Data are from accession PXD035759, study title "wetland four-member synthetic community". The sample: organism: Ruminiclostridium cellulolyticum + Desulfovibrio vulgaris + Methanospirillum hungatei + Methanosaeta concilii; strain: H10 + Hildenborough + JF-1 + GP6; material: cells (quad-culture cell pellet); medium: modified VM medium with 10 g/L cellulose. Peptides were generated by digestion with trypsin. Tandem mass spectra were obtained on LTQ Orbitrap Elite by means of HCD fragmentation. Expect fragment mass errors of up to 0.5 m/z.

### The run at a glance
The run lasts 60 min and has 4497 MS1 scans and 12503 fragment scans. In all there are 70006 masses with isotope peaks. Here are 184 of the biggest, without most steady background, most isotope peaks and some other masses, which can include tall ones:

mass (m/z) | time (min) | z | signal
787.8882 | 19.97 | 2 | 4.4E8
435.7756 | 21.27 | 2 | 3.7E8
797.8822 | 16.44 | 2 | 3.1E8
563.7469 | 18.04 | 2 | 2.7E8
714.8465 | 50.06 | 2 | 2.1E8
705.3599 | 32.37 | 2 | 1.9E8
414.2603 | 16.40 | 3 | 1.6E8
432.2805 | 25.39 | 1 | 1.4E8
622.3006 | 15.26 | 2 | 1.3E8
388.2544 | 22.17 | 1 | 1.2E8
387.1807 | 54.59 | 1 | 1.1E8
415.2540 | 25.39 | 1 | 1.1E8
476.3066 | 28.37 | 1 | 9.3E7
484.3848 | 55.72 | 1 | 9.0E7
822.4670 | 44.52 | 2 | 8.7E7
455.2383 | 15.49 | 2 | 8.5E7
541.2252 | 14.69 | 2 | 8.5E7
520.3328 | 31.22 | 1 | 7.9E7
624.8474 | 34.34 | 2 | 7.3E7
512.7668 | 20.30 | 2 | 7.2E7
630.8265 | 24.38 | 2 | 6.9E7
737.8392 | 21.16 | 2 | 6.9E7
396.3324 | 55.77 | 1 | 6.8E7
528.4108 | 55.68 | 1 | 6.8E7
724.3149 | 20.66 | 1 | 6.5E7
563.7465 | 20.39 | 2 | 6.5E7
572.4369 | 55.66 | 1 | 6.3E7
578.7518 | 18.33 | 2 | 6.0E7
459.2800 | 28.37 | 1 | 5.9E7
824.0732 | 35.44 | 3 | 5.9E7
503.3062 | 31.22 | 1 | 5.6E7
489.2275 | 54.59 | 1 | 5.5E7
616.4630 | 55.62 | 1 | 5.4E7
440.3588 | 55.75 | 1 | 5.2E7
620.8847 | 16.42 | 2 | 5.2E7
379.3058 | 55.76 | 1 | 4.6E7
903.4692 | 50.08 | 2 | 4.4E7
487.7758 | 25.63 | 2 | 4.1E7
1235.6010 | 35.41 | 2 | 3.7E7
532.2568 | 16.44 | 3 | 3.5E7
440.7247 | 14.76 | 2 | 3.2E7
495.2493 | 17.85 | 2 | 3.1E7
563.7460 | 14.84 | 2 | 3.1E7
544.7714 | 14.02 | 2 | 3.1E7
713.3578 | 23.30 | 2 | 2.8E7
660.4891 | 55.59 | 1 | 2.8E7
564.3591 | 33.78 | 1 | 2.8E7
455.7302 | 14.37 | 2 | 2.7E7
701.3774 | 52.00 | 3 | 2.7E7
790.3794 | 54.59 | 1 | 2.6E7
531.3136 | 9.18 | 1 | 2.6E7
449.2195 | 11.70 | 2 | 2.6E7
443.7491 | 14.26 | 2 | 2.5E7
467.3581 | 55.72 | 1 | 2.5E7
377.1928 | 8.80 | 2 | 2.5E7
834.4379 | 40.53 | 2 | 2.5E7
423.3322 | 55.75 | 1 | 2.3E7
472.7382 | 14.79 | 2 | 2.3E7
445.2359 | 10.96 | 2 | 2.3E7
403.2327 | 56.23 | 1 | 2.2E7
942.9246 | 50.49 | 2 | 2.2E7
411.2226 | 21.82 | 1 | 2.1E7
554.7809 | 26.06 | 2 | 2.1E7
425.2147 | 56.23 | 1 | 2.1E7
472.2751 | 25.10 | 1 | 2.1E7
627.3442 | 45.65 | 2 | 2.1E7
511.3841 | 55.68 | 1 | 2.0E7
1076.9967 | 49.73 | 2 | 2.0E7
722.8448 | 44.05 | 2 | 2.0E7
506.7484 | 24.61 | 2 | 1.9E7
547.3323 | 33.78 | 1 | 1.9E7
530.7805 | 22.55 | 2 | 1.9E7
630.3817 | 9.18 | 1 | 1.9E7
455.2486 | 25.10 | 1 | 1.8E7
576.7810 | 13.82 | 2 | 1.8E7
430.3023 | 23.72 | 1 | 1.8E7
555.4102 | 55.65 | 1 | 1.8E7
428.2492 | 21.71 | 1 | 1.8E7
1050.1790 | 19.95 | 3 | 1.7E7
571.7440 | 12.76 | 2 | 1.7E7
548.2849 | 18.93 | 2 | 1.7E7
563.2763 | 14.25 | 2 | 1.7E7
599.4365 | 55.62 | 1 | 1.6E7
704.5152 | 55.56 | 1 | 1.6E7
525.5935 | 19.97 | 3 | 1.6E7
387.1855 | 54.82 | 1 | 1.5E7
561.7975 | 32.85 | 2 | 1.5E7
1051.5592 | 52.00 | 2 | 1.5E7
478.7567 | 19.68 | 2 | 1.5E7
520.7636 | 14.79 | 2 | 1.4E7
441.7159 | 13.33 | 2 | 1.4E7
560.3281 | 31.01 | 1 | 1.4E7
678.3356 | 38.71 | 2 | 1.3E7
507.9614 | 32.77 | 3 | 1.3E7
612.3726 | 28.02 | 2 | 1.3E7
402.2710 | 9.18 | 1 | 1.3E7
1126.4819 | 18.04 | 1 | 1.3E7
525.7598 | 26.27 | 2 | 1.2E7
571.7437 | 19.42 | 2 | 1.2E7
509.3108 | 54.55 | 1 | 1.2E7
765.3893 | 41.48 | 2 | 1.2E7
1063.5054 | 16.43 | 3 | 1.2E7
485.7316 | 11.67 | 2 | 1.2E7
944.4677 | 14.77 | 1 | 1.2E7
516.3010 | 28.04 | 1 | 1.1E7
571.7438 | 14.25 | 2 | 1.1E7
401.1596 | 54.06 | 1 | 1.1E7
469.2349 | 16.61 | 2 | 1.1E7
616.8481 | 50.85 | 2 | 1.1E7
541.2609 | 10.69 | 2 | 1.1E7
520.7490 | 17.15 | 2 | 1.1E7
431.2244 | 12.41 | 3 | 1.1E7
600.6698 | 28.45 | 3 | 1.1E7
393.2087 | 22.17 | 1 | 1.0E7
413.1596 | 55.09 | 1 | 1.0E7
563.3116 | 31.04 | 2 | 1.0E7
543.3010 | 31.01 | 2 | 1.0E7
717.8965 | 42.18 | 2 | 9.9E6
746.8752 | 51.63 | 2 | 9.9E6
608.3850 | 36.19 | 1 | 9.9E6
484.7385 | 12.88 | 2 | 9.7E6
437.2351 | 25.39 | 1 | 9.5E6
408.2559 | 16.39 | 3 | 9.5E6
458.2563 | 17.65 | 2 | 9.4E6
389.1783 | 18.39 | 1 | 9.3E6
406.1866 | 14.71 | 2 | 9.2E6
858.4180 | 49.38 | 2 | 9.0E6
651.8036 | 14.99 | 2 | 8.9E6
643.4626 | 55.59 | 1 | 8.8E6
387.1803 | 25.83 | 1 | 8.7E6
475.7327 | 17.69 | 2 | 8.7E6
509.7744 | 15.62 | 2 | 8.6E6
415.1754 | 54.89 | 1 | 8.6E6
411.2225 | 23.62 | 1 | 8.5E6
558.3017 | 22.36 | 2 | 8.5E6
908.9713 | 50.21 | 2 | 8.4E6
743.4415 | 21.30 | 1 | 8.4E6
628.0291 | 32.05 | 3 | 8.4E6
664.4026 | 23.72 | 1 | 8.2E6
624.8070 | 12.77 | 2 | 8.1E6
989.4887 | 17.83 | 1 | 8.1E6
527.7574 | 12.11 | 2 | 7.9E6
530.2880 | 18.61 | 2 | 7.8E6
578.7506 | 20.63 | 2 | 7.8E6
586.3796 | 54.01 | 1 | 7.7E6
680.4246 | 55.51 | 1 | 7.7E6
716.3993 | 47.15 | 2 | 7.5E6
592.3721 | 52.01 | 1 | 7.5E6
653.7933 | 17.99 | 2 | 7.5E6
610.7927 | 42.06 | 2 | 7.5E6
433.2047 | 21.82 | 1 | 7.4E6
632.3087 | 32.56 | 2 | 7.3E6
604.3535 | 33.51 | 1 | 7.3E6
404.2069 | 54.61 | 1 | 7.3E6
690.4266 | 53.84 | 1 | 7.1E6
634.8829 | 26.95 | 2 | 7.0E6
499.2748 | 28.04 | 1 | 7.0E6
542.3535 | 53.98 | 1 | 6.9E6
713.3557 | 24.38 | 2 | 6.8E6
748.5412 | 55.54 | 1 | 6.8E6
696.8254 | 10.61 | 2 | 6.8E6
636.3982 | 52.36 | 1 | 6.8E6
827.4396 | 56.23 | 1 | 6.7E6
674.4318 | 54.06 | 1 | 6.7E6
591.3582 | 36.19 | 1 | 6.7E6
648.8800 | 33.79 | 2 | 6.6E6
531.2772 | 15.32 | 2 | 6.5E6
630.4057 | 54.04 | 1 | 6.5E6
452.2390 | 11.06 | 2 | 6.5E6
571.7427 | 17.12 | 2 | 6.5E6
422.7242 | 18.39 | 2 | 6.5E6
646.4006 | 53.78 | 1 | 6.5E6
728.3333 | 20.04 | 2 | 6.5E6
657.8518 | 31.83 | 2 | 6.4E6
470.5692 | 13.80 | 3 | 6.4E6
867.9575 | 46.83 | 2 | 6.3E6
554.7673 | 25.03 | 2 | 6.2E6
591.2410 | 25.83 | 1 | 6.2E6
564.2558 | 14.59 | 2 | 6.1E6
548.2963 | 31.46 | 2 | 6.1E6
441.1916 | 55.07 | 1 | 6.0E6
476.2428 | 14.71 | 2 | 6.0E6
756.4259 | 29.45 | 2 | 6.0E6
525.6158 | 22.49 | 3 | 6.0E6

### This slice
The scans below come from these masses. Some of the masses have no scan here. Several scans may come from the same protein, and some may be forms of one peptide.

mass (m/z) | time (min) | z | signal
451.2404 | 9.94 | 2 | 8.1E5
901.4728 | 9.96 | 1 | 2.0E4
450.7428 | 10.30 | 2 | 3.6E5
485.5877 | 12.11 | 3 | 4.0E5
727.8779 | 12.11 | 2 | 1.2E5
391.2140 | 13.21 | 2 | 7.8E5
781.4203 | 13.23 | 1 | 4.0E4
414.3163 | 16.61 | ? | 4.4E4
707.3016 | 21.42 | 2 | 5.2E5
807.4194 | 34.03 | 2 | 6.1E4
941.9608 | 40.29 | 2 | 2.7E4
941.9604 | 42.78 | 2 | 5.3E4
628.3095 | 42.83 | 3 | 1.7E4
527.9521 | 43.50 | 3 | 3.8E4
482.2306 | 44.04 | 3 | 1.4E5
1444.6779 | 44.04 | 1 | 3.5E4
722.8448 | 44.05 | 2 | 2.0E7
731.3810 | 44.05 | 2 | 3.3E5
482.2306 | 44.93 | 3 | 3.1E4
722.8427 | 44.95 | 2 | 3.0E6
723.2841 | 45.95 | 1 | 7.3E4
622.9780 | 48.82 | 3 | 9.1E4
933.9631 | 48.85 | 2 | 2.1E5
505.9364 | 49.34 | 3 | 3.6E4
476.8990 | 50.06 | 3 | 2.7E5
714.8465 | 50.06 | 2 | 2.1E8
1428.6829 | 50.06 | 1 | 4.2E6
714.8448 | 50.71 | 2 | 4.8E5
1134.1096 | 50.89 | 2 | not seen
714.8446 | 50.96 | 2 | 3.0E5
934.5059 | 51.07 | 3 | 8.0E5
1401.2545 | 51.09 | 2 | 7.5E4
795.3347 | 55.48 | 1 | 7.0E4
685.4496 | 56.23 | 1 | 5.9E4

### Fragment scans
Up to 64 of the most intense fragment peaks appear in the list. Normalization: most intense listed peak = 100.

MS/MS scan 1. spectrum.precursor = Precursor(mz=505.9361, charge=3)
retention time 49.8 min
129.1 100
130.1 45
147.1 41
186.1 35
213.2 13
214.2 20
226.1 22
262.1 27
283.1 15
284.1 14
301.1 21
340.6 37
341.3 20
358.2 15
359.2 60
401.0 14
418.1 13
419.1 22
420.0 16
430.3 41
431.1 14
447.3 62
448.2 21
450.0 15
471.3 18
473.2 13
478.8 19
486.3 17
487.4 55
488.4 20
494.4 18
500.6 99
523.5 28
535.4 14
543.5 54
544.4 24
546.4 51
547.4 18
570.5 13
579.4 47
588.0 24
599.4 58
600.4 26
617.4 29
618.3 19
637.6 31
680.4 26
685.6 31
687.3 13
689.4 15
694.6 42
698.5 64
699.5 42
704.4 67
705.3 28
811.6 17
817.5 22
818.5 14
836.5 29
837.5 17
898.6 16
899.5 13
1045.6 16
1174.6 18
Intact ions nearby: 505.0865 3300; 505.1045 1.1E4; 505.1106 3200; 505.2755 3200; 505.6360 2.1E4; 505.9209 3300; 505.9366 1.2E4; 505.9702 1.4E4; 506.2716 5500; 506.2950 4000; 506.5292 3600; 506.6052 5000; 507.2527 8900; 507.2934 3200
Leading candidate: KNVEFAFHLAPDK, firm, 99%
Source protein: Glucanase (Ccel_0732, B8I7V4)
Fragment matches: 129.1 (y1-H2O), 359.2 (y3), 487.4 (b8^2), 543.5 (y5), 579.4 (b10^2), 694.6 (y12^2), 430.3 (y4), 147.1 (y1), 340.6 (y6^2), 637.6 (y11^2), 685.6 (b12^2), 836.5 (b7), 523.5 (y9^2), 262.1 (y2), 680.4 (y6), 544.4 (y5 isotope), 588.0 (y10^2), 419.1 (b7^2 or b11^3), 226.1 (b2-NH3), 1174.6 (y10), 471.3 (b4), 837.5 (b7 isotope), 898.6 (y8), 1045.6 (y9), 689.4 (b6), 450.0 (y8^2), 431.1 (y4 isotope), 570.5 (b10-H2O^2)

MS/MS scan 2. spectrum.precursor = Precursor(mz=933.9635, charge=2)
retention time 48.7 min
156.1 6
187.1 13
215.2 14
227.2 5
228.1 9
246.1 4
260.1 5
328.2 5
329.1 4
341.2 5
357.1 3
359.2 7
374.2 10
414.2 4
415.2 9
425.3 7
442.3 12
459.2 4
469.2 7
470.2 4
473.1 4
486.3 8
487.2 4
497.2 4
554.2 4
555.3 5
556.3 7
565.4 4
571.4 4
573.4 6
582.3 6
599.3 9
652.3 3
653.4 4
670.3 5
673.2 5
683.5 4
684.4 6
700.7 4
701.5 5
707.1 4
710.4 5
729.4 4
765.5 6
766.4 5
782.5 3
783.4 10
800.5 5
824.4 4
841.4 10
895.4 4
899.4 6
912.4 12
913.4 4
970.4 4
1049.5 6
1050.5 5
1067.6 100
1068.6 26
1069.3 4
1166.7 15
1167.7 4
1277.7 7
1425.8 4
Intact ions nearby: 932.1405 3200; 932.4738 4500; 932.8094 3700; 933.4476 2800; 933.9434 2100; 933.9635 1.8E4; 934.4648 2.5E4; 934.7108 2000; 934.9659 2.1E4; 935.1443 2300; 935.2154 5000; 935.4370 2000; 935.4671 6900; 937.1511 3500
Leading candidate: TLLNMQVPAGNELAGMAH, firm, 99%
Source protein: Glucanase (Ccel_0732, B8I7V4)
Fragment matches: 1067.6 (y11), 1068.6 (y11 isotope), 1166.7 (y12), 215.2 (b2), 187.1 (a2), 442.3 (b4), 783.4 (b7-NH3), 599.3 (y6), 415.2 (y4), 486.3 (y5), 1277.7 (y13-NH3), 425.3 (b4-NH3), 556.3 (b5-NH3), 469.2 (y5-NH3), 156.1 (y1), 582.3 (y6-NH3), 573.4 (b5), 899.4 (y9), 1049.5 (y11-H2O), 684.4 (b6-NH3), 800.5 (b7), 227.2 (y2), 701.5 (b6), 341.2 (y3-NH3), 328.2 (b3), 555.3 (b5-H2O), 710.4 (y7-H2O), 1167.7 (y12 isotope), 824.4 (y8-H2O), 970.4 (y10), 683.5 (b6-H2O), 1425.8 (y14), 782.5 (b7-H2O)

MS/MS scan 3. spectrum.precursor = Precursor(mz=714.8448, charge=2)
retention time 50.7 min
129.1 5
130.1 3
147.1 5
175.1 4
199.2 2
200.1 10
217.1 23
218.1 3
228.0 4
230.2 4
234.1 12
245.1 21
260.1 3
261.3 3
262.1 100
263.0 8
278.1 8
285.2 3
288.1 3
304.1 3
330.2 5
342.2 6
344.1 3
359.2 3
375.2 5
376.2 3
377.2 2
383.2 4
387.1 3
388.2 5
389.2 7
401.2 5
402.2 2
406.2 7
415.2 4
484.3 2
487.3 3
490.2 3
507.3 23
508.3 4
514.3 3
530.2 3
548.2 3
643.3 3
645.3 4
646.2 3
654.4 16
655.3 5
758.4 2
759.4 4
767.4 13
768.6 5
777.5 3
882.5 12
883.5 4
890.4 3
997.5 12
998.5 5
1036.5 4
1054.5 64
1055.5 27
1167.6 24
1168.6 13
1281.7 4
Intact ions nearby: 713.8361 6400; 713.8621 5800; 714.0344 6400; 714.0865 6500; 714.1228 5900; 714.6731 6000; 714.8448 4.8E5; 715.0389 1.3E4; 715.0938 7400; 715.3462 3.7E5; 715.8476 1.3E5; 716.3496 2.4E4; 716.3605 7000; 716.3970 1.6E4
Leading candidate: FNIGDDLFTQMK, firm, 99%
Source protein: Glucanase (Ccel_0732, B8I7V4)
Fragment matches: 262.1 (b2), 1054.5 (y9), 1055.5 (y9 isotope), 1167.6 (y10), 507.3 (y4), 245.1 (b2-NH3), 654.4 (y5), 767.4 (y6), 1168.6 (y10 isotope), 882.5 (y7), 997.5 (y8), 234.1 (a2), 278.1 (y2), 389.2 (y3-NH3), 406.2 (y3), 768.6 (y6 isotope), 375.2 (b3), 129.1 (y1-H2O), 147.1 (y1), 998.5 (y8 isotope), 388.2 (y3-H2O), 655.3 (y5 isotope), 883.5 (y7 isotope), 1036.5 (y9-H2O), 508.3 (y4 isotope), 1281.7 (y11), 645.3 (b6-NH3), 415.2 (b4-NH3), 530.2 (b5-NH3), 260.1 (y2-H2O), 758.4 (b7-NH3)

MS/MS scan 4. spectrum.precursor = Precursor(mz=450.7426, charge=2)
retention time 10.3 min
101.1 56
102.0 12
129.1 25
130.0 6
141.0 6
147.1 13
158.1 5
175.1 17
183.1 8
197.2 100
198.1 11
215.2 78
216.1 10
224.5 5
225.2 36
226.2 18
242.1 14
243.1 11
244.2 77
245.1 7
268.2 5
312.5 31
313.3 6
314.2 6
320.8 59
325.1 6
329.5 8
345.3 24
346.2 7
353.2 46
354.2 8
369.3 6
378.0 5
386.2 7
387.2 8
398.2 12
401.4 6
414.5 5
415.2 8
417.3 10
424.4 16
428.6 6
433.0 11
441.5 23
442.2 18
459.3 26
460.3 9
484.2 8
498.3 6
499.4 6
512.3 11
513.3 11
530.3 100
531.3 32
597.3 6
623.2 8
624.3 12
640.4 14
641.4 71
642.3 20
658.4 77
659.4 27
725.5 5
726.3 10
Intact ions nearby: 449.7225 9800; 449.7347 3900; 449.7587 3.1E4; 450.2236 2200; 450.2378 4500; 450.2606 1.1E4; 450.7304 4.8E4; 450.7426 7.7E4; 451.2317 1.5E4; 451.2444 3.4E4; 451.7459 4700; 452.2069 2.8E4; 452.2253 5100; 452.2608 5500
Leading candidate: ELQANTPK, firm, 99%
Source protein: Glucanase (Ccel_0732, B8I7V4)
Fragment matches: 530.3 (y5), 215.2 (a2), 658.4 (y6), 244.2 (y2), 353.2 (b3-H2O), 225.2 (b2-H2O), 531.3 (y5 isotope), 659.4 (y6 isotope), 459.3 (y4), 129.1 (y1-H2O), 345.3 (y3), 640.4 (y6-H2O or b6-NH3), 147.1 (y1), 243.1 (b2), 513.3 (y5-NH3), 512.3 (y5-H2O), 726.3 (a7), 460.3 (y4 isotope)

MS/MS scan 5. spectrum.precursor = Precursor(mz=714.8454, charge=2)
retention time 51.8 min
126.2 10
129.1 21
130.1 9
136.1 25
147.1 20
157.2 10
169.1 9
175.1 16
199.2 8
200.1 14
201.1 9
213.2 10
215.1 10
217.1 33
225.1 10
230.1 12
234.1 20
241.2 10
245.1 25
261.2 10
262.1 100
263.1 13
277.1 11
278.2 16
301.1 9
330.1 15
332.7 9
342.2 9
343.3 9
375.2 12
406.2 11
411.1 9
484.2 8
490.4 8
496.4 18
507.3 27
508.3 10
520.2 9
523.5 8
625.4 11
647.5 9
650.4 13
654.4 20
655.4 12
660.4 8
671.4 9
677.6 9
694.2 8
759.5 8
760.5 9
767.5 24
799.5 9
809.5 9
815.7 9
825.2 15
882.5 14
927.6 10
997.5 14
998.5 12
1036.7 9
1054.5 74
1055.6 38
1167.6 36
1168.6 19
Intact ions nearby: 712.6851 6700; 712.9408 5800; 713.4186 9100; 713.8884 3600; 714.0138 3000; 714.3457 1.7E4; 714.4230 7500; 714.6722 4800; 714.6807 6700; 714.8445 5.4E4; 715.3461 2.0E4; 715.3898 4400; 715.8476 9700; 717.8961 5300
Same precursor as scan 3. The peaks in common include scan 3's y3, y4, y5, y6, y7, y8, y9 and y10.
Leading candidate: FNIGDDLFTQMK, firm, 99%
Source protein: Glucanase (Ccel_0732, B8I7V4)
Fragment matches: 262.1 (b2), 1054.5 (y9), 1055.6 (y9 isotope), 1167.6 (y10), 507.3 (y4), 245.1 (b2-NH3), 767.5 (y6), 129.1 (y1-H2O), 654.4 (y5), 147.1 (y1), 234.1 (a2), 1168.6 (y10 isotope), 278.2 (y2), 882.5 (y7), 997.5 (y8), 375.2 (b3), 406.2 (y3), 261.2 (y2-NH3), 508.3 (y4 isotope)

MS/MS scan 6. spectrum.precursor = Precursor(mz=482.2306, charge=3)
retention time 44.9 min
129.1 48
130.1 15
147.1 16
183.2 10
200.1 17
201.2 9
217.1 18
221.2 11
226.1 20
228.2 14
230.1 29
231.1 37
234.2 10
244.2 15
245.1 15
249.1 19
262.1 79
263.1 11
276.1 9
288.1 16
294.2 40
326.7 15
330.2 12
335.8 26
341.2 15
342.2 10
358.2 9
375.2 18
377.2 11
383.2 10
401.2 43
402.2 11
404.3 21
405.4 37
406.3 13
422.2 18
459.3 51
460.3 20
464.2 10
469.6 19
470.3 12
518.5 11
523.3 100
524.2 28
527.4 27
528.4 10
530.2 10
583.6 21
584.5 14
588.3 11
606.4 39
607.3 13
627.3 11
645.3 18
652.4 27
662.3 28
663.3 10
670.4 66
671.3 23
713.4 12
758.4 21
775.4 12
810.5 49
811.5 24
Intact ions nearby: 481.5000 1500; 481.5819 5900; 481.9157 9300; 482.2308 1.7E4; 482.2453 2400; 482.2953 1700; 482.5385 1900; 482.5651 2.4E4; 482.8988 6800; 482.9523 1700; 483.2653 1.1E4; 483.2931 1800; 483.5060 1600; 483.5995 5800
Compared with scan 5, this peptide measures about 15.99 Da heavier. The peaks in common include that scan's b2, b3 and y1. Shifted by that mass: scan 5's y2 to 294.2, y3 to 422.2, y4 to 523.3, y5 to 670.4.
Leading candidate: FNIGDDLFTQM(+15.99)K, firm, 99%
Source protein: Glucanase (Ccel_0732, B8I7V4)
Fragment matches: 523.3 (y4), 262.1 (b2), 670.4 (y5), 129.1 (y1-H2O), 294.2 (y2), 524.2 (y4 isotope), 662.3 (b6), 652.4 (y5-H2O), 671.3 (y5 isotope), 404.3 (y3-H2O or a4), 422.2 (y3), 375.2 (b3), 147.1 (y1), 245.1 (b2-NH3), 244.2 (b2-H2O), 775.4 (b7), 663.3 (b6 isotope), 234.2 (a2), 530.2 (b5-NH3), 358.2 (b3-NH3), 276.1 (y2-H2O)

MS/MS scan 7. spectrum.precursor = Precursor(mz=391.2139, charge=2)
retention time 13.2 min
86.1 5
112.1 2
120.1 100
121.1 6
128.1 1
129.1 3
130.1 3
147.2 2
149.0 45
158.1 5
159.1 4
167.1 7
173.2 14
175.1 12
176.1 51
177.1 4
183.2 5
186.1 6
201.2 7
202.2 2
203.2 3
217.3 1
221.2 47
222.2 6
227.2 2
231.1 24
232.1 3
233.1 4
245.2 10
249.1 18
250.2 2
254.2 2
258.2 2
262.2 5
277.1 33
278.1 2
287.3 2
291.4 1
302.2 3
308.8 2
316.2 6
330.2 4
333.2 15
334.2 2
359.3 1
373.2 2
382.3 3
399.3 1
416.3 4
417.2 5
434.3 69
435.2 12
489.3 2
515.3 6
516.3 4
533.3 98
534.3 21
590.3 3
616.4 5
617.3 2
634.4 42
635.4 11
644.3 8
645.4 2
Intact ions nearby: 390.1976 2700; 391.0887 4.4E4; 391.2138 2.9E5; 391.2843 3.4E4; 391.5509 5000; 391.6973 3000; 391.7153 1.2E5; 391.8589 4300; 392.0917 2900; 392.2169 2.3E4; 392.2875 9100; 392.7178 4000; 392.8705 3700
Leading candidate: FTVTASR, firm, 99%
Source protein: Glucanase (Ccel_0732, B8I7V4)
Fragment matches: 533.3 (y5), 434.3 (y4), 221.2 (a2), 634.4 (y6), 231.1 (b2-H2O), 534.3 (y5 isotope), 249.1 (b2), 333.2 (y3), 175.1 (y1), 435.2 (y4 isotope), 635.4 (y6 isotope), 245.2 (y2-NH3), 316.2 (y3-NH3), 515.3 (y5-H2O), 616.4 (y6-H2O), 417.2 (y4-NH3), 262.2 (y2), 158.1 (y1-NH3), 330.2 (b3-H2O), 416.3 (y4-H2O)

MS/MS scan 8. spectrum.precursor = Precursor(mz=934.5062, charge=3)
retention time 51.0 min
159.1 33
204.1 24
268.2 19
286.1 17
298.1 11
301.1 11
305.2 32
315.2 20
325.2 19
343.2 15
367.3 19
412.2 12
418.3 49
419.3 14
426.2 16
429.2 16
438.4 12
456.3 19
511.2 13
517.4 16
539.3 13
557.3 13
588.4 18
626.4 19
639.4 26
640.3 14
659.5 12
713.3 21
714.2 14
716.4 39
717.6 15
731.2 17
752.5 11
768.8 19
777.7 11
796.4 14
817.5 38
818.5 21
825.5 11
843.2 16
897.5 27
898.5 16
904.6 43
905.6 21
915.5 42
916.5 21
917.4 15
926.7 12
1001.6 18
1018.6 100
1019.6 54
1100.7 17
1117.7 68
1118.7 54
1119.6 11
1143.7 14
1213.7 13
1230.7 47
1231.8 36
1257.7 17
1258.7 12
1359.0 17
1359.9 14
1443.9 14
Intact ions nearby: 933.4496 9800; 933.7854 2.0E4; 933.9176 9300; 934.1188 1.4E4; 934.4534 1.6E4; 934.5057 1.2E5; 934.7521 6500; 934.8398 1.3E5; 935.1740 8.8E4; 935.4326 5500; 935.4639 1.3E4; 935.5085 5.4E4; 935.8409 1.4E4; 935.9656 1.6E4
Leading candidate: IATVATSSTTPINWQLVNSTGAAVLTGK, firm, 99%
Source protein: Glucanase (Ccel_0732, B8I7V4)
Fragment matches: 1018.6 (y11), 1117.7 (y12), 1118.7 (y12 isotope), 1019.6 (y11 isotope), 418.3 (y4), 1230.7 (y13), 904.6 (y10), 915.5 (b10-H2O), 716.4 (y8), 817.5 (y9), 1231.8 (y13 isotope), 159.1 (W immonium), 305.2 (y3), 204.1 (y2), 818.5 (y9 isotope), 905.6 (y10 isotope), 916.5 (b10-H2O isotope), 456.3 (b5), 367.3 (b4-H2O), 268.2 (b3-H2O), 626.4 (b7-H2O), 588.4 (y6), 286.1 (b3), 1257.7 (b13), 517.4 (y5), 843.2 (b16^2), 717.6 (y8 isotope), 1143.7 (b12), 419.3 (y4 isotope), 1443.9 (b14), 557.3 (b6), 539.3 (b6-H2O), 1213.7 (y13-NH3), 659.5 (y7), 438.4 (b5-H2O)

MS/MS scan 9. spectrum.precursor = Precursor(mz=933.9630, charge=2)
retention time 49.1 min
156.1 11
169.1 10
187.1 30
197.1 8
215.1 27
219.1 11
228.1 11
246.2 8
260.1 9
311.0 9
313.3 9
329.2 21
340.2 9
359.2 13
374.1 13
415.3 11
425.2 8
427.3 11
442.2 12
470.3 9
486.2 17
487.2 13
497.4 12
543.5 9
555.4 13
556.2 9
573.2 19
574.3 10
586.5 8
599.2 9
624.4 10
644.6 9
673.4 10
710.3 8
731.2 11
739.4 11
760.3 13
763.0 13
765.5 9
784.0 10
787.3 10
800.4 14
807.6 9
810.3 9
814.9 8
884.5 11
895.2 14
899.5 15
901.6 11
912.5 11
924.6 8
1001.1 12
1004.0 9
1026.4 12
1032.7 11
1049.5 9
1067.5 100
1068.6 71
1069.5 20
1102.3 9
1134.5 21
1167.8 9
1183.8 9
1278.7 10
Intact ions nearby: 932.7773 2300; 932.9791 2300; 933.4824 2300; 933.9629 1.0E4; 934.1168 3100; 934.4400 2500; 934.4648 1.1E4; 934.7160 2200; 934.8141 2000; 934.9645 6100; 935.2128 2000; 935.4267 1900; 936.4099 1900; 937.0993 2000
Same precursor as scan 2 and at about the same time. Recurring here: that scan's b5, b7, y1, y4, y5, y6, y9 and y11.
Leading candidate: TLLNMQVPAGNELAGMAH, firm, 99%
Source protein: Glucanase (Ccel_0732, B8I7V4)
Fragment matches: 1067.5 (y11), 1068.6 (y11 isotope), 187.1 (a2), 215.1 (b2), 573.2 (b5), 486.2 (y5), 899.5 (y9), 800.4 (b7), 555.4 (b5-H2O), 442.2 (b4), 415.3 (y4), 156.1 (y1), 673.4 (a6), 599.2 (y6), 1049.5 (y11-H2O), 340.2 (y3-H2O), 710.3 (y7-H2O), 425.2 (b4-NH3), 197.1 (b2-H2O)

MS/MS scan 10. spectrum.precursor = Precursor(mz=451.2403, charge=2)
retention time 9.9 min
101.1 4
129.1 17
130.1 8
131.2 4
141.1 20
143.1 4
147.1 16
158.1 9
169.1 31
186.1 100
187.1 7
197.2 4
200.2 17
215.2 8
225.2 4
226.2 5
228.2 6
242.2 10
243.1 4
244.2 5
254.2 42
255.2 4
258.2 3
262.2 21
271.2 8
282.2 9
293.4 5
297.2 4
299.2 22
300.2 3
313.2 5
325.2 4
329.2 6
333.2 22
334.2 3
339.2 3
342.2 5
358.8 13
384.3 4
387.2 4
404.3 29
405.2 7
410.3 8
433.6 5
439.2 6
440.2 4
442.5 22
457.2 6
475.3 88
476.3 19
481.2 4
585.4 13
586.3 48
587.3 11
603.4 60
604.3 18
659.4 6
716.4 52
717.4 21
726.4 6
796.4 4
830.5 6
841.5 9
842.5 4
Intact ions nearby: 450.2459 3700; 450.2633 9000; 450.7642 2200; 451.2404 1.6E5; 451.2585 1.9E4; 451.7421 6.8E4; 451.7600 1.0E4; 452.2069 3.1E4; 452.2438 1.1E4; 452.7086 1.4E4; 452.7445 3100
Leading candidate: ANIQAAADK, firm, 99%
Source protein: Glucanase (Ccel_0732, B8I7V4)
Fragment matches: 186.1 (b2), 475.3 (y5), 603.4 (y6), 716.4 (y7), 586.3 (y6-NH3), 169.1 (b2-NH3), 404.3 (y4), 333.2 (y3), 299.2 (b3), 442.5 (p-H2O^2), 262.2 (y2), 717.4 (y7 isotope), 476.3 (y5 isotope), 604.3 (y6 isotope), 129.1 (y1-H2O), 147.1 (y1), 585.4 (y6-H2O), 358.8 (y7^2), 587.3 (y6-NH3 isotope), 158.1 (a2), 282.2 (b3-NH3), 271.2 (a3), 410.3 (b4-NH3), 405.2 (y4 isotope), 457.2 (y5-H2O), 830.5 (y8), 244.2 (y2-H2O), 387.2 (y4-NH3), 481.2 (b5-NH3)

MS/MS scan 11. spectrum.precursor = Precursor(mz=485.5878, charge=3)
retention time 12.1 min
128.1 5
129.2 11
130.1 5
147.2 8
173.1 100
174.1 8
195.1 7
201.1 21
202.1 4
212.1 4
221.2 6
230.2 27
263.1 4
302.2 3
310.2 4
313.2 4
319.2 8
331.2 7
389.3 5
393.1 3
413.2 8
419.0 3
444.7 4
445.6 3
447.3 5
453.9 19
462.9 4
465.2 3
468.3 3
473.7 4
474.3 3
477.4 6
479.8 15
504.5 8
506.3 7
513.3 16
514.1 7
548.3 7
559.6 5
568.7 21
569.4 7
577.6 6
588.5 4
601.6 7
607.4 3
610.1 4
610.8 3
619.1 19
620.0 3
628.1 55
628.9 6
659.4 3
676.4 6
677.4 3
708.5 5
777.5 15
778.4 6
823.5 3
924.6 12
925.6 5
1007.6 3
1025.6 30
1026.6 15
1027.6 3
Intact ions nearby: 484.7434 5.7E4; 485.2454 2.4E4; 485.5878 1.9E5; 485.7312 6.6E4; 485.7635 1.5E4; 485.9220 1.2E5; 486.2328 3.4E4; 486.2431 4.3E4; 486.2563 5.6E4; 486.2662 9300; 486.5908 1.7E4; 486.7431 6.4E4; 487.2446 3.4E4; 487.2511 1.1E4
Leading candidate: TVTQTFTQTKGDK, firm, 99%
Source protein: Glucanase (Ccel_0732, B8I7V4)
Fragment matches: 173.1 (a2), 628.1 (y11^2), 1025.6 (y9), 201.1 (b2), 568.7 (b10^2 or y10-H2O^2), 453.9 (y8-H2O^2), 619.1 (y11-H2O^2), 513.3 (y9^2 or b5-H2O), 1026.6 (y9 isotope), 777.5 (y7), 479.8 (p-H2O^3), 924.6 (y8), 129.2 (y1-H2O), 147.2 (y1), 504.5 (y9-H2O^2 or b9^2), 319.2 (y3), 548.3 (y5), 577.6 (y10^2), 778.4 (y7 isotope), 676.4 (y6), 447.3 (y4), 925.6 (y8 isotope), 389.3 (y7^2), 462.9 (y8^2), 659.4 (y6-NH3), 302.2 (b3), 1007.6 (y9-H2O)

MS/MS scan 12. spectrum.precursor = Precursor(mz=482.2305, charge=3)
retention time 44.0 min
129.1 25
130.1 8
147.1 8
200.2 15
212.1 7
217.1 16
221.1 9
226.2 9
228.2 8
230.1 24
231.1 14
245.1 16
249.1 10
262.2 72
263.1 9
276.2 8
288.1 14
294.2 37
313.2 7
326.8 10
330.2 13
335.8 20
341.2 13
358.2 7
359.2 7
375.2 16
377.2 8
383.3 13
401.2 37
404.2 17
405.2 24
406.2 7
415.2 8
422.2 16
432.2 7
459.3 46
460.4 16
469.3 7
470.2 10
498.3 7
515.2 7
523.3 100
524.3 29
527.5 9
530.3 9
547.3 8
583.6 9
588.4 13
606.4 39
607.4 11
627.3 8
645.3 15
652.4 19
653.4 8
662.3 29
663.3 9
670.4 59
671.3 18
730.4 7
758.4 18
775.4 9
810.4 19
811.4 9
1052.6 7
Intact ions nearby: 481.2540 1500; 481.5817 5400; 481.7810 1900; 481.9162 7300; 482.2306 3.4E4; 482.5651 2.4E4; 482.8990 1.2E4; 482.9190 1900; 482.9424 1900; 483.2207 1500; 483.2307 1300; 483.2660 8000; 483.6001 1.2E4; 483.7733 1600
The same precursor as scan 6. The peaks in common include that scan's b3, b6, b7, y1, y2, y3, y4 and y5.
Leading candidate: FNIGDDLFTQM(+15.99)K, firm, 99%
Source protein: Glucanase (Ccel_0732, B8I7V4)
Fragment matches: 523.3 (y4), 262.2 (b2), 670.4 (y5), 294.2 (y2), 662.3 (b6), 524.3 (y4 isotope), 129.1 (y1-H2O), 405.2 (y3-NH3), 335.8 (y5^2), 652.4 (y5-H2O), 758.4 (b7-NH3), 671.3 (y5 isotope), 404.2 (y3-H2O), 422.2 (y3), 375.2 (b3), 245.1 (b2-NH3), 775.4 (b7), 530.3 (b5-NH3), 663.3 (b6 isotope), 276.2 (y2-H2O), 147.1 (y1), 415.2 (b4-NH3), 547.3 (b5), 358.2 (b3-NH3), 406.2 (y3-NH3 isotope), 432.2 (b4), 1052.6 (y9-H2O), 498.3 (y8-H2O^2)

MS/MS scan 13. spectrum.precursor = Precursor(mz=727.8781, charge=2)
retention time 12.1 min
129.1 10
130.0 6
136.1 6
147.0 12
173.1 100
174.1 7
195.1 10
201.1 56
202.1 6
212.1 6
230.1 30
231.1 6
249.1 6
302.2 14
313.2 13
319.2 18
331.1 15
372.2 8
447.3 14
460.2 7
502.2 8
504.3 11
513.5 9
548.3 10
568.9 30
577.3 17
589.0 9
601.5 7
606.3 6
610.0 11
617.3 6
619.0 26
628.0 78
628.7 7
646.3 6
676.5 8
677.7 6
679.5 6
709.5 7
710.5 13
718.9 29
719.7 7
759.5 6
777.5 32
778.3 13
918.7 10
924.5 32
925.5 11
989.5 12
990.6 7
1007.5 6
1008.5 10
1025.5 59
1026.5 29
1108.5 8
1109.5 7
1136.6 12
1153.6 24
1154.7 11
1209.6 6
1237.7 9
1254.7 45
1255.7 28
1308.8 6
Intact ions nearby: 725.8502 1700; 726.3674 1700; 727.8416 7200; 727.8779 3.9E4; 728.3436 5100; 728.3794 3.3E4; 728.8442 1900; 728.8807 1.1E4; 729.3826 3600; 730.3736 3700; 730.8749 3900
The same neutral mass as scan 11, in a different charge state and at about the same time. Recurring here: that scan's y4, y5, y6, y7, y8, y9, y10^2 and y11^2.
Leading candidate: TVTQTFTQTKGDK, firm, 99%
Source protein: Glucanase (Ccel_0732, B8I7V4)
Fragment matches: 173.1 (a2), 628.0 (y11^2), 1025.5 (y9), 201.1 (b2), 1254.7 (y11), 924.5 (y8), 777.5 (y7), 718.9 (p-H2O^2), 1026.5 (y9 isotope), 1255.7 (y11 isotope), 619.0 (y11-H2O^2), 1153.6 (y10), 319.2 (y3), 577.3 (y10^2), 302.2 (b3), 447.3 (y4), 778.3 (y7 isotope), 147.0 (y1), 1136.6 (b10), 1154.7 (y10 isotope), 925.5 (y8 isotope), 504.3 (y9-H2O^2), 548.3 (y5), 129.1 (y1-H2O), 1008.5 (b9), 1237.7 (y11-NH3), 513.5 (y9^2), 676.5 (y6), 1007.5 (y9-H2O), 759.5 (y7-H2O), 1308.8 (b12)

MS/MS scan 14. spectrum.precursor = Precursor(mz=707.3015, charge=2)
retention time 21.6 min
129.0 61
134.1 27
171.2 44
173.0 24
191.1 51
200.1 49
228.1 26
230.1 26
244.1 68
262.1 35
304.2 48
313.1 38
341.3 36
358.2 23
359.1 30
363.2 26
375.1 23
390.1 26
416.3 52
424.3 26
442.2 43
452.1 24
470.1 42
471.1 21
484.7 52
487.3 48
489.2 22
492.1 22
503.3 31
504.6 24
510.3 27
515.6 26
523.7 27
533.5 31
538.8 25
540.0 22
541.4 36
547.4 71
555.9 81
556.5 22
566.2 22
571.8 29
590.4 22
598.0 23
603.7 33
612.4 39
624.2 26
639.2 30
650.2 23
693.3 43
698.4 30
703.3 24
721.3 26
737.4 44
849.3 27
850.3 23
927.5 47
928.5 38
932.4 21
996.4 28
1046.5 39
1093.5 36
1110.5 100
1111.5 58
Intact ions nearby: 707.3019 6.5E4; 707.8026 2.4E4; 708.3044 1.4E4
Leading candidate: AGDNESM(+15.99)KFNIGD, firm, 99%
Source protein: Glucanase (Ccel_0732, B8I7V4)
Fragment matches: 1110.5 (b10), 555.9 (b10^2), 244.1 (b3), 129.0 (b2), 1111.5 (b10 isotope), 191.1 (y2), 304.2 (y3), 487.3 (b5), 927.5 (y8), 693.3 (y6), 612.4 (b11^2), 698.4 (p-H2O^2), 996.4 (b9), 134.1 (y1), 849.3 (b8), 721.3 (b7), 173.0 (y2-H2O), 703.3 (b7-H2O), 358.2 (b4)

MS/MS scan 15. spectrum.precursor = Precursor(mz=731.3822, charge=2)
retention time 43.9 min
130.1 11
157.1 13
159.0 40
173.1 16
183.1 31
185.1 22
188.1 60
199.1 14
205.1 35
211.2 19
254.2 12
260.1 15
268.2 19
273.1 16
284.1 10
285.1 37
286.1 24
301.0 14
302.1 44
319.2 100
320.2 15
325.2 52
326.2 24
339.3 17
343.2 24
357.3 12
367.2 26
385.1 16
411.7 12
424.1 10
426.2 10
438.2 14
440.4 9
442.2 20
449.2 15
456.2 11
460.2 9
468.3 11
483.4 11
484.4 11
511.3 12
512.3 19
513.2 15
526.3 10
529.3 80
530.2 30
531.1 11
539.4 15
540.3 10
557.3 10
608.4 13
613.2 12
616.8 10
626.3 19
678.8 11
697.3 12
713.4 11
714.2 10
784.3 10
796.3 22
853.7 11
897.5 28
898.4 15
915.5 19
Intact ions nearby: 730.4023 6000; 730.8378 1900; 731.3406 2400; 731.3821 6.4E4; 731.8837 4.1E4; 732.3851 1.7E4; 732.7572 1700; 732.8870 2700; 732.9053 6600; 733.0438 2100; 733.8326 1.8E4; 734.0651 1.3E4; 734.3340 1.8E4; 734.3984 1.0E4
Leading candidate: IATVATSSTTPINW, firm, 99%
Source protein: Glucanase (Ccel_0732, B8I7V4)
Fragment matches: 319.2 (y2), 529.3 (y4), 188.1 (y1-NH3), 302.1 (y2-NH3), 159.0 (W immonium), 205.1 (y1), 530.2 (y4 isotope), 367.2 (b4-H2O), 185.1 (b2), 512.3 (y4-NH3), 268.2 (b3-H2O), 915.5 (b10-H2O), 626.3 (b7-H2O), 539.4 (b6-H2O), 438.2 (b5-H2O), 157.1 (a2), 511.3 (y4-H2O), 357.3 (a4), 713.4 (b8-H2O or y6-H2O), 557.3 (b6)

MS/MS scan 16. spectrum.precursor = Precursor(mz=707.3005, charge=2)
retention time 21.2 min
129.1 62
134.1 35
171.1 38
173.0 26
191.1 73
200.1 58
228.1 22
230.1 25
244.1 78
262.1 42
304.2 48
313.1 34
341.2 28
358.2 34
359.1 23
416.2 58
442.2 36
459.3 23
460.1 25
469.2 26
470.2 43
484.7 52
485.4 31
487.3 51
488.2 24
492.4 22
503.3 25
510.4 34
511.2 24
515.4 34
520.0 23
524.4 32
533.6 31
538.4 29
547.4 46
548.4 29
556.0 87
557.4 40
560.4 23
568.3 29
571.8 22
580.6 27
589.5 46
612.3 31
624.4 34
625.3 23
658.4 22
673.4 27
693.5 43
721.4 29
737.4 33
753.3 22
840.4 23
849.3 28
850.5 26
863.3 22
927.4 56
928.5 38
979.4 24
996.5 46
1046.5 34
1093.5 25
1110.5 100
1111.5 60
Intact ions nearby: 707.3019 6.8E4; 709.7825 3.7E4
Same precursor as scan 14 and at about the same time. Shared peaks include scan 14's b9, b10, b11^2, y1, y2, y3, y6 and y8.
Leading candidate: AGDNESM(+15.99)KFNIGD, firm, 99%
Source protein: Glucanase (Ccel_0732, B8I7V4)
Fragment matches: 1110.5 (b10), 244.1 (b3), 191.1 (y2), 129.1 (b2), 1111.5 (b10 isotope), 927.4 (y8), 487.3 (b5), 304.2 (y3), 996.5 (b9), 470.2 (b5-NH3), 693.5 (y6), 928.5 (y8 isotope), 134.1 (y1), 358.2 (b4), 612.3 (b11^2), 721.4 (b7), 849.3 (b8), 341.2 (b4-NH3), 173.0 (y2-H2O), 469.2 (b5-H2O), 1093.5 (b10-NH3), 979.4 (b9-NH3), 840.4 (y7), 459.3 (a5)

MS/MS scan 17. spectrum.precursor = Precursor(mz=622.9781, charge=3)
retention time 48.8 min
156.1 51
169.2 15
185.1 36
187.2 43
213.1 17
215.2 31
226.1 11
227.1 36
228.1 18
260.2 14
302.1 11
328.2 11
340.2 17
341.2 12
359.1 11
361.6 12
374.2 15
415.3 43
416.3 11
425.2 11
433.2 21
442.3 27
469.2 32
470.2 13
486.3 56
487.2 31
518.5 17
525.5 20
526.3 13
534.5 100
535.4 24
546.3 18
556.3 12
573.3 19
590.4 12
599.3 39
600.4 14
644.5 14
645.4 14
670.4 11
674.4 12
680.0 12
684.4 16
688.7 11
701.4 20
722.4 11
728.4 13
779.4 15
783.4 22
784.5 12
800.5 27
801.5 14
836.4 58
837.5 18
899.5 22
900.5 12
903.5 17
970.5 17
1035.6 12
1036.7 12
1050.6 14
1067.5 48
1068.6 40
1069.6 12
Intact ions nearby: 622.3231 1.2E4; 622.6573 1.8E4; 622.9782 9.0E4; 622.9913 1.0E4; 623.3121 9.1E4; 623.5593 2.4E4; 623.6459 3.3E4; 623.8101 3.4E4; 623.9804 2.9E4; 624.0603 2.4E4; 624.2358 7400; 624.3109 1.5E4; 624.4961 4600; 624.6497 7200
The same neutral mass as scan 2, in a different charge state and at about the same time. Shared peaks include scan 2's y1, y2, y4, y5, y6, y9, y10 and y11.
Leading candidate: TLLNMQVPAGNELAGMAH, firm, 99%
Source protein: Glucanase (Ccel_0732, B8I7V4)
Fragment matches: 534.5 (y11^2), 486.3 (y5), 156.1 (y1), 1067.5 (y11), 187.2 (a2), 415.3 (y4), 1068.6 (y11 isotope), 599.3 (y6), 227.1 (y2), 215.2 (b2), 442.3 (b4), 800.5 (b7), 783.4 (b7-NH3), 899.5 (y9), 701.4 (b6), 573.3 (b5), 970.5 (y10), 340.2 (y3-H2O), 684.4 (b6-NH3), 801.5 (b7 isotope), 600.4 (y6 isotope), 728.4 (y7), 556.3 (b5-NH3), 784.5 (b7-NH3 isotope), 900.5 (y9 isotope), 416.3 (y4 isotope), 328.2 (b3), 425.2 (b4-NH3)

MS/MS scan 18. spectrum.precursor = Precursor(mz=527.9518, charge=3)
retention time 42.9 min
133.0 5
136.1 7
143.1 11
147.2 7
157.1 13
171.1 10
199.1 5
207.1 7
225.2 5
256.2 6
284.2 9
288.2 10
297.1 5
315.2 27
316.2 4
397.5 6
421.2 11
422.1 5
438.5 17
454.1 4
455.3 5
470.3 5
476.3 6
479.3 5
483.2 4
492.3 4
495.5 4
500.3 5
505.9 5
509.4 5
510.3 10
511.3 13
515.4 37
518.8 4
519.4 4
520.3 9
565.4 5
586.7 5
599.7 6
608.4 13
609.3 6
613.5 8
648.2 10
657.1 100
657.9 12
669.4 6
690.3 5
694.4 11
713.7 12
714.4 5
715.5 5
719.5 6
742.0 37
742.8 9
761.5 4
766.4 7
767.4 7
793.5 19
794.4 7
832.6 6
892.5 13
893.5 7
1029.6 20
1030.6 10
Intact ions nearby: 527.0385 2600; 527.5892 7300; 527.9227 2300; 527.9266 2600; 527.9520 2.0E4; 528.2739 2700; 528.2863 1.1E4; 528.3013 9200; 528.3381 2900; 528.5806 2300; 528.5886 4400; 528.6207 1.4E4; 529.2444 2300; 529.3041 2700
Leading candidate: VGLPWHVVESYPAK, firm, 99%
Source protein: Glucanase (Ccel_0732, B8I7V4)
Fragment matches: 657.1 (y11^2), 515.4 (y9^2), 742.0 (y13^2), 315.2 (y3), 1029.6 (y9), 793.5 (y7), 438.5 (y11^3 or y8-NH3^2), 892.5 (y8), 157.1 (b2), 608.4 (y10^2), 713.7 (y12^2), 694.4 (y6), 1030.6 (y9 isotope), 136.1 (Y immonium), 147.2 (y1), 893.5 (y8 isotope), 794.4 (y7 isotope), 397.5 (y7^2), 565.4 (y5), 690.3 (b6), 509.4 (b9^2)

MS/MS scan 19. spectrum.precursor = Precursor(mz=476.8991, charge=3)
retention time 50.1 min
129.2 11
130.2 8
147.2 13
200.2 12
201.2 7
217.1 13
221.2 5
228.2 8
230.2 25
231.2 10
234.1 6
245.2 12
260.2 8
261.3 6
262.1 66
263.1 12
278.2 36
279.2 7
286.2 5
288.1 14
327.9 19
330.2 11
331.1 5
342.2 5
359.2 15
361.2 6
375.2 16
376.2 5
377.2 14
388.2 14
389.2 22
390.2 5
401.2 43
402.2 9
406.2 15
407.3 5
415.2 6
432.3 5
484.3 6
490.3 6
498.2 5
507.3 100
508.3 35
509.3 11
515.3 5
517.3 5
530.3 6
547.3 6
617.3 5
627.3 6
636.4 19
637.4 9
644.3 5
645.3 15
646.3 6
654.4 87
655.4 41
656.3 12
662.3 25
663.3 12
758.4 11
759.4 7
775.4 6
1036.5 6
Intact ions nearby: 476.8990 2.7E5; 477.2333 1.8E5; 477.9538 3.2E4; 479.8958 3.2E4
Same neutral mass as scan 3, in a different charge state. The peaks in common include that scan's b2, b3, y1, y2, y3, y4 and y5.
Leading candidate: FNIGDDLFTQMK, firm, 99%
Source protein: Glucanase (Ccel_0732, B8I7V4)
Fragment matches: 507.3 (y4), 654.4 (y5), 262.1 (b2), 655.4 (y5 isotope), 278.2 (y2), 508.3 (y4 isotope), 662.3 (b6), 389.2 (y3-NH3), 636.4 (y5-H2O), 327.9 (y5^2), 375.2 (b3), 406.2 (y3), 645.3 (b6-NH3), 388.2 (b7^2 or y3-H2O), 147.2 (y1), 663.3 (b6 isotope), 245.2 (b2-NH3 or y4-H2O^2), 129.2 (y1-H2O), 758.4 (b7-NH3), 260.2 (y2-H2O), 646.3 (b6-NH3 isotope), 234.1 (a2), 530.3 (b5-NH3), 547.3 (b5), 415.2 (b4-NH3), 775.4 (b7), 1036.5 (y9-H2O), 376.2 (b3 isotope), 390.2 (y3-NH3 isotope), 432.3 (b4), 407.3 (y3 isotope), 644.3 (b6-H2O)

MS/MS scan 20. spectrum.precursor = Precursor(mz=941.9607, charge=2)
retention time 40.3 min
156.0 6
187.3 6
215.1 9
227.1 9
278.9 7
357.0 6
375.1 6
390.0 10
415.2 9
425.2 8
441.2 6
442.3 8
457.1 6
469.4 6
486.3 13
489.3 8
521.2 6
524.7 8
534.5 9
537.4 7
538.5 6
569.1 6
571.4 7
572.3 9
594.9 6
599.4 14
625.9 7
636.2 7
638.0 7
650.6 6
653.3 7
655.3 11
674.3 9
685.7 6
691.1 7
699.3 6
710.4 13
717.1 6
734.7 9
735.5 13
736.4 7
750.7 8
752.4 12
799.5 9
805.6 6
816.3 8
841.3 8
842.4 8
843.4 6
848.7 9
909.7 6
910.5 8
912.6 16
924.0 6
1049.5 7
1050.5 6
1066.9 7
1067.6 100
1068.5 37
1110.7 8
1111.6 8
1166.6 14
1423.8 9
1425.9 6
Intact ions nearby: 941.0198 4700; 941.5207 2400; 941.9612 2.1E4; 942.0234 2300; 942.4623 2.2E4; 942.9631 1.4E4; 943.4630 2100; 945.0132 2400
Compared with scan 17, this peptide measures about 15.99 Da heavier. Shared peaks include scan 17's b4, y1, y2, y4, y5, y6, y11 and y11^2. Moved by the same mass: that scan's b7 to 816.3.
Leading candidate: TLLNM(+15.99)QVPAGNELAGMAH, firm, 99%
Source protein: Glucanase (Ccel_0732, B8I7V4)
Fragment matches: 1067.6 (y11), 1068.5 (y11 isotope), 1166.6 (y12), 599.4 (y6), 486.3 (y5), 710.4 (y7-H2O), 415.2 (y4), 799.5 (b7-NH3), 572.3 (b5-NH3), 215.1 (b2), 227.1 (y2), 534.5 (y11^2), 442.3 (b4), 816.3 (b7), 425.2 (b4-NH3), 842.4 (y8), 571.4 (b5-H2O), 1049.5 (y11-H2O), 156.0 (y1), 699.3 (b6-H2O)

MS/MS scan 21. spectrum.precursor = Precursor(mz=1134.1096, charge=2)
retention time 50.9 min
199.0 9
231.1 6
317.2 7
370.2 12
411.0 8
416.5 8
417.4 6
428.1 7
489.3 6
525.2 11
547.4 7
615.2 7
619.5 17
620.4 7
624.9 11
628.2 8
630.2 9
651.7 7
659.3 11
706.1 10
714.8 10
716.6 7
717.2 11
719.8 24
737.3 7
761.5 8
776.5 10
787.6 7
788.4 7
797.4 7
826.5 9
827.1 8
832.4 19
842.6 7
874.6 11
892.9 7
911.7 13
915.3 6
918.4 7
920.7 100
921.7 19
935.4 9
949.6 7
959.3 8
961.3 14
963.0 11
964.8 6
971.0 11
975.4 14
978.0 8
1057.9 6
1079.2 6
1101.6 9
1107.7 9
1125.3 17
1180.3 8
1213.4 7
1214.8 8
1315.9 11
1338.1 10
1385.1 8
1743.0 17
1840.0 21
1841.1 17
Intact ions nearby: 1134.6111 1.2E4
Leading candidate: WLQPPSTAATLNLAAIAAQSSR, good, 90%
Source protein: Glucanase (Ccel_0732, B8I7V4)
Fragment matches: 920.7 (y19^2), 1840.0 (y19), 1125.3 (p-H2O^2), 619.5 (y6), 1743.0 (y18), 1841.1 (y19 isotope), 911.7 (y19-H2O^2), 874.6 (y9), 1315.9 (y13), 525.2 (b4), 935.4 (b9-NH3), 1101.6 (y11), 1214.8 (y12), 620.4 (y6 isotope)

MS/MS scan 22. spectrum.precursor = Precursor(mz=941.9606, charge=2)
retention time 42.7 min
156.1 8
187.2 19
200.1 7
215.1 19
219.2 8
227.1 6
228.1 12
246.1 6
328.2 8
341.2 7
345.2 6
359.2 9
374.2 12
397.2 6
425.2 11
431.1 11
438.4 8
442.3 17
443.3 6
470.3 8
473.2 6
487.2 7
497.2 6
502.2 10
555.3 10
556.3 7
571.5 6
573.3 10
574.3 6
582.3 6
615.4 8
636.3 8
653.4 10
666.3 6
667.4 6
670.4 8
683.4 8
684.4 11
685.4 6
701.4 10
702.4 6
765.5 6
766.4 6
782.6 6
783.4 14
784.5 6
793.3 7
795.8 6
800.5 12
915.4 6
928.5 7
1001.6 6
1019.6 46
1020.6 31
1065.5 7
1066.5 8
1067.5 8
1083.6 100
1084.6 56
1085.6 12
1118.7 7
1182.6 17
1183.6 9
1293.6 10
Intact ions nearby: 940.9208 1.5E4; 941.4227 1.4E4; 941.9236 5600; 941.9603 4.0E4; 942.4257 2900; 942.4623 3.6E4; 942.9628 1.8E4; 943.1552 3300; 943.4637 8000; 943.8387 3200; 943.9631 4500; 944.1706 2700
Same precursor as scan 20, but 2 min later. A modification may sit on another residue here, which would move the fragments between the two sites. Shared peaks include that scan's b2, b4, y1 and y2.
Leading candidate: TLLNMQVPAGNELAGM(+15.99)AH, firm, 99%
Source protein: Glucanase (Ccel_0732, B8I7V4)
Fragment matches: 1083.6 (y11), 1084.6 (y11 isotope), 215.1 (b2), 187.2 (a2), 1182.6 (y12), 442.3 (b4), 783.4 (b7-NH3), 800.5 (b7), 374.2 (y3), 431.1 (y4), 684.4 (b6-NH3), 425.2 (b4-NH3), 555.3 (b5-H2O), 573.3 (b5), 1293.6 (y13-NH3), 701.4 (b6), 502.2 (y5), 1183.6 (y12 isotope), 328.2 (b3), 615.4 (y6), 683.4 (b6-H2O), 1066.5 (y11-NH3), 156.1 (y1), 1065.5 (y11-H2O), 443.3 (b4 isotope), 782.6 (b7-H2O), 685.4 (b6-NH3 isotope), 784.5 (b7-NH3 isotope), 227.1 (y2), 915.4 (y9), 702.4 (b6 isotope)

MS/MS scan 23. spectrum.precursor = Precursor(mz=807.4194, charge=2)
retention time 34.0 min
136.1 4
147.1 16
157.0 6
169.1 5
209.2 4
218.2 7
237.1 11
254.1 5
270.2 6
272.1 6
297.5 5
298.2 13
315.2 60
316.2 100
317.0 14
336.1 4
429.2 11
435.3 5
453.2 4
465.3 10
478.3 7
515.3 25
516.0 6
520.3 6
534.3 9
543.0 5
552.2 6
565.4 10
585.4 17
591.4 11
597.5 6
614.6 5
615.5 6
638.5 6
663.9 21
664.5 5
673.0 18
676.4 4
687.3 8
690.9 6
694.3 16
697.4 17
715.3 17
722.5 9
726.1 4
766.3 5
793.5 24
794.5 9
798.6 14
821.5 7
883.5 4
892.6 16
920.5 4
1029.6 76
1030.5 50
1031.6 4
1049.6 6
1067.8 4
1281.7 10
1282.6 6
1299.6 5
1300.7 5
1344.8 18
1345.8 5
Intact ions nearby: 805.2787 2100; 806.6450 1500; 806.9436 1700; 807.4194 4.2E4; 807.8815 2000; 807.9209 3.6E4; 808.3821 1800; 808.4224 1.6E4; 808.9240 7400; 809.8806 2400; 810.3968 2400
Against scan 18, this peptide measures about 31.99 Da heavier. Shared peaks include scan 18's y1, y3, y5, y6, y7, y8, y9 and y9^2. Shifted by that mass, divided by the ion's charge: scan 18's b6 to 722.5, y11^2 to 673.0.
Leading candidate: VGLPW(+31.99)HVVESYPAK, good, 90%
Source protein: Glucanase (Ccel_0732, B8I7V4)
Fragment matches: 1029.6 (y9), 315.2 (y3), 1030.5 (y9 isotope), 515.3 (y9^2), 793.5 (y7), 663.9 (y11-H2O^2), 1344.8 (y11), 673.0 (y11^2), 585.4 (b5), 892.6 (y8), 147.1 (y1), 694.3 (y6), 798.6 (p-H2O^2), 298.2 (y3-NH3), 1281.7 (b11-H2O), 565.4 (y5), 722.5 (b6), 794.5 (y7 isotope), 821.5 (b7), 478.3 (y4), 218.2 (y2), 1282.6 (b11-H2O isotope), 270.2 (b3), 1049.6 (b9), 157.0 (b2), 1299.6 (b11), 1300.7 (b11 isotope), 1345.8 (y11 isotope), 136.1 (Y immonium), 920.5 (b8), 676.4 (y6-H2O)

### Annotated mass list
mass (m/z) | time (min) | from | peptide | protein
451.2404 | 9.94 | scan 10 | ANIQAAADK | Glucanase (B8I7V4)
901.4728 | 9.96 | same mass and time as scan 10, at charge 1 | ANIQAAADK | Glucanase (B8I7V4)
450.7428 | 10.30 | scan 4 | ELQANTPK | Glucanase (B8I7V4)
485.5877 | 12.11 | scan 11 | TVTQTFTQTKGDK | Glucanase (B8I7V4)
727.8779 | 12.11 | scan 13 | TVTQTFTQTKGDK | Glucanase (B8I7V4)
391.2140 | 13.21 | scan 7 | FTVTASR | Glucanase (B8I7V4)
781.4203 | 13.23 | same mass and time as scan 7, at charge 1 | FTVTASR | Glucanase (B8I7V4)
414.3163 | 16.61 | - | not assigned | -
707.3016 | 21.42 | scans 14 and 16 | AGDNESM(+15.99)KFNIGD | Glucanase (B8I7V4)
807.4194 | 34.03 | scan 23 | VGLPW(+31.99)HVVESYPAK | Glucanase (B8I7V4)
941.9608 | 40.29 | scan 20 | TLLNM(+15.99)QVPAGNELAGMAH | Glucanase (B8I7V4)
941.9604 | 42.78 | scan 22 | TLLNMQVPAGNELAGM(+15.99)AH | Glucanase (B8I7V4)
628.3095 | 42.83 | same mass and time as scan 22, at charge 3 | TLLNMQVPAGNELAGM(+15.99)AH | Glucanase (B8I7V4)
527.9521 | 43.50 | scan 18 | VGLPWHVVESYPAK | Glucanase (B8I7V4)
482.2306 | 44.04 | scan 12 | FNIGDDLFTQM(+15.99)K | Glucanase (B8I7V4)
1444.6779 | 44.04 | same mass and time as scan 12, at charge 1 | FNIGDDLFTQM(+15.99)K | Glucanase (B8I7V4)
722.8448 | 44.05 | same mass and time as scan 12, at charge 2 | FNIGDDLFTQM(+15.99)K | Glucanase (B8I7V4)
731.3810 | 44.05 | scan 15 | IATVATSSTTPINW | Glucanase (B8I7V4)
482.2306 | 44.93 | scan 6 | FNIGDDLFTQM(+15.99)K | Glucanase (B8I7V4)
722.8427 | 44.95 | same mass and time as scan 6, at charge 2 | FNIGDDLFTQM(+15.99)K | Glucanase (B8I7V4)
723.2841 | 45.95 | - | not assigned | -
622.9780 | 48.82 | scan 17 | TLLNMQVPAGNELAGMAH | Glucanase (B8I7V4)
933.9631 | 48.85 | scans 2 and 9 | TLLNMQVPAGNELAGMAH | Glucanase (B8I7V4)
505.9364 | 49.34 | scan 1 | KNVEFAFHLAPDK | Glucanase (B8I7V4)
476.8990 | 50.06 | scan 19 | FNIGDDLFTQMK | Glucanase (B8I7V4)
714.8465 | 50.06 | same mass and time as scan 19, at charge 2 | FNIGDDLFTQMK | Glucanase (B8I7V4)
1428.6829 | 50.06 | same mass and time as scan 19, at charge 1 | FNIGDDLFTQMK | Glucanase (B8I7V4)
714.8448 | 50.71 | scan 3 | FNIGDDLFTQMK | Glucanase (B8I7V4)
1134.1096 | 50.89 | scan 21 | WLQPPSTAATLNLAAIAAQSSR | Glucanase (B8I7V4)
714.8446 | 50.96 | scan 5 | FNIGDDLFTQMK | Glucanase (B8I7V4)
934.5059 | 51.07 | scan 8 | IATVATSSTTPINWQLVNSTGAAVLTGK | Glucanase (B8I7V4)
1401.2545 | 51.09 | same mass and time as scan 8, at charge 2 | IATVATSSTTPINWQLVNSTGAAVLTGK | Glucanase (B8I7V4)
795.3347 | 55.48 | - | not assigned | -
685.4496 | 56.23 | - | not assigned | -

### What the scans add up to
- Scans 1, 2, 3, 4, 5, 6, 7, 8, 9, 10, 11, 12, 13, 14, 15, 16, 17, 18, 19, 20, 21, 22 and 23: 12 peptides of Glucanase (Ccel_0732, B8I7V4). These scans cover residues 45-58, 106-112, 141-174, 230-257, 297-316, 439-456, 479-500 and 627-635 of its 885 residues.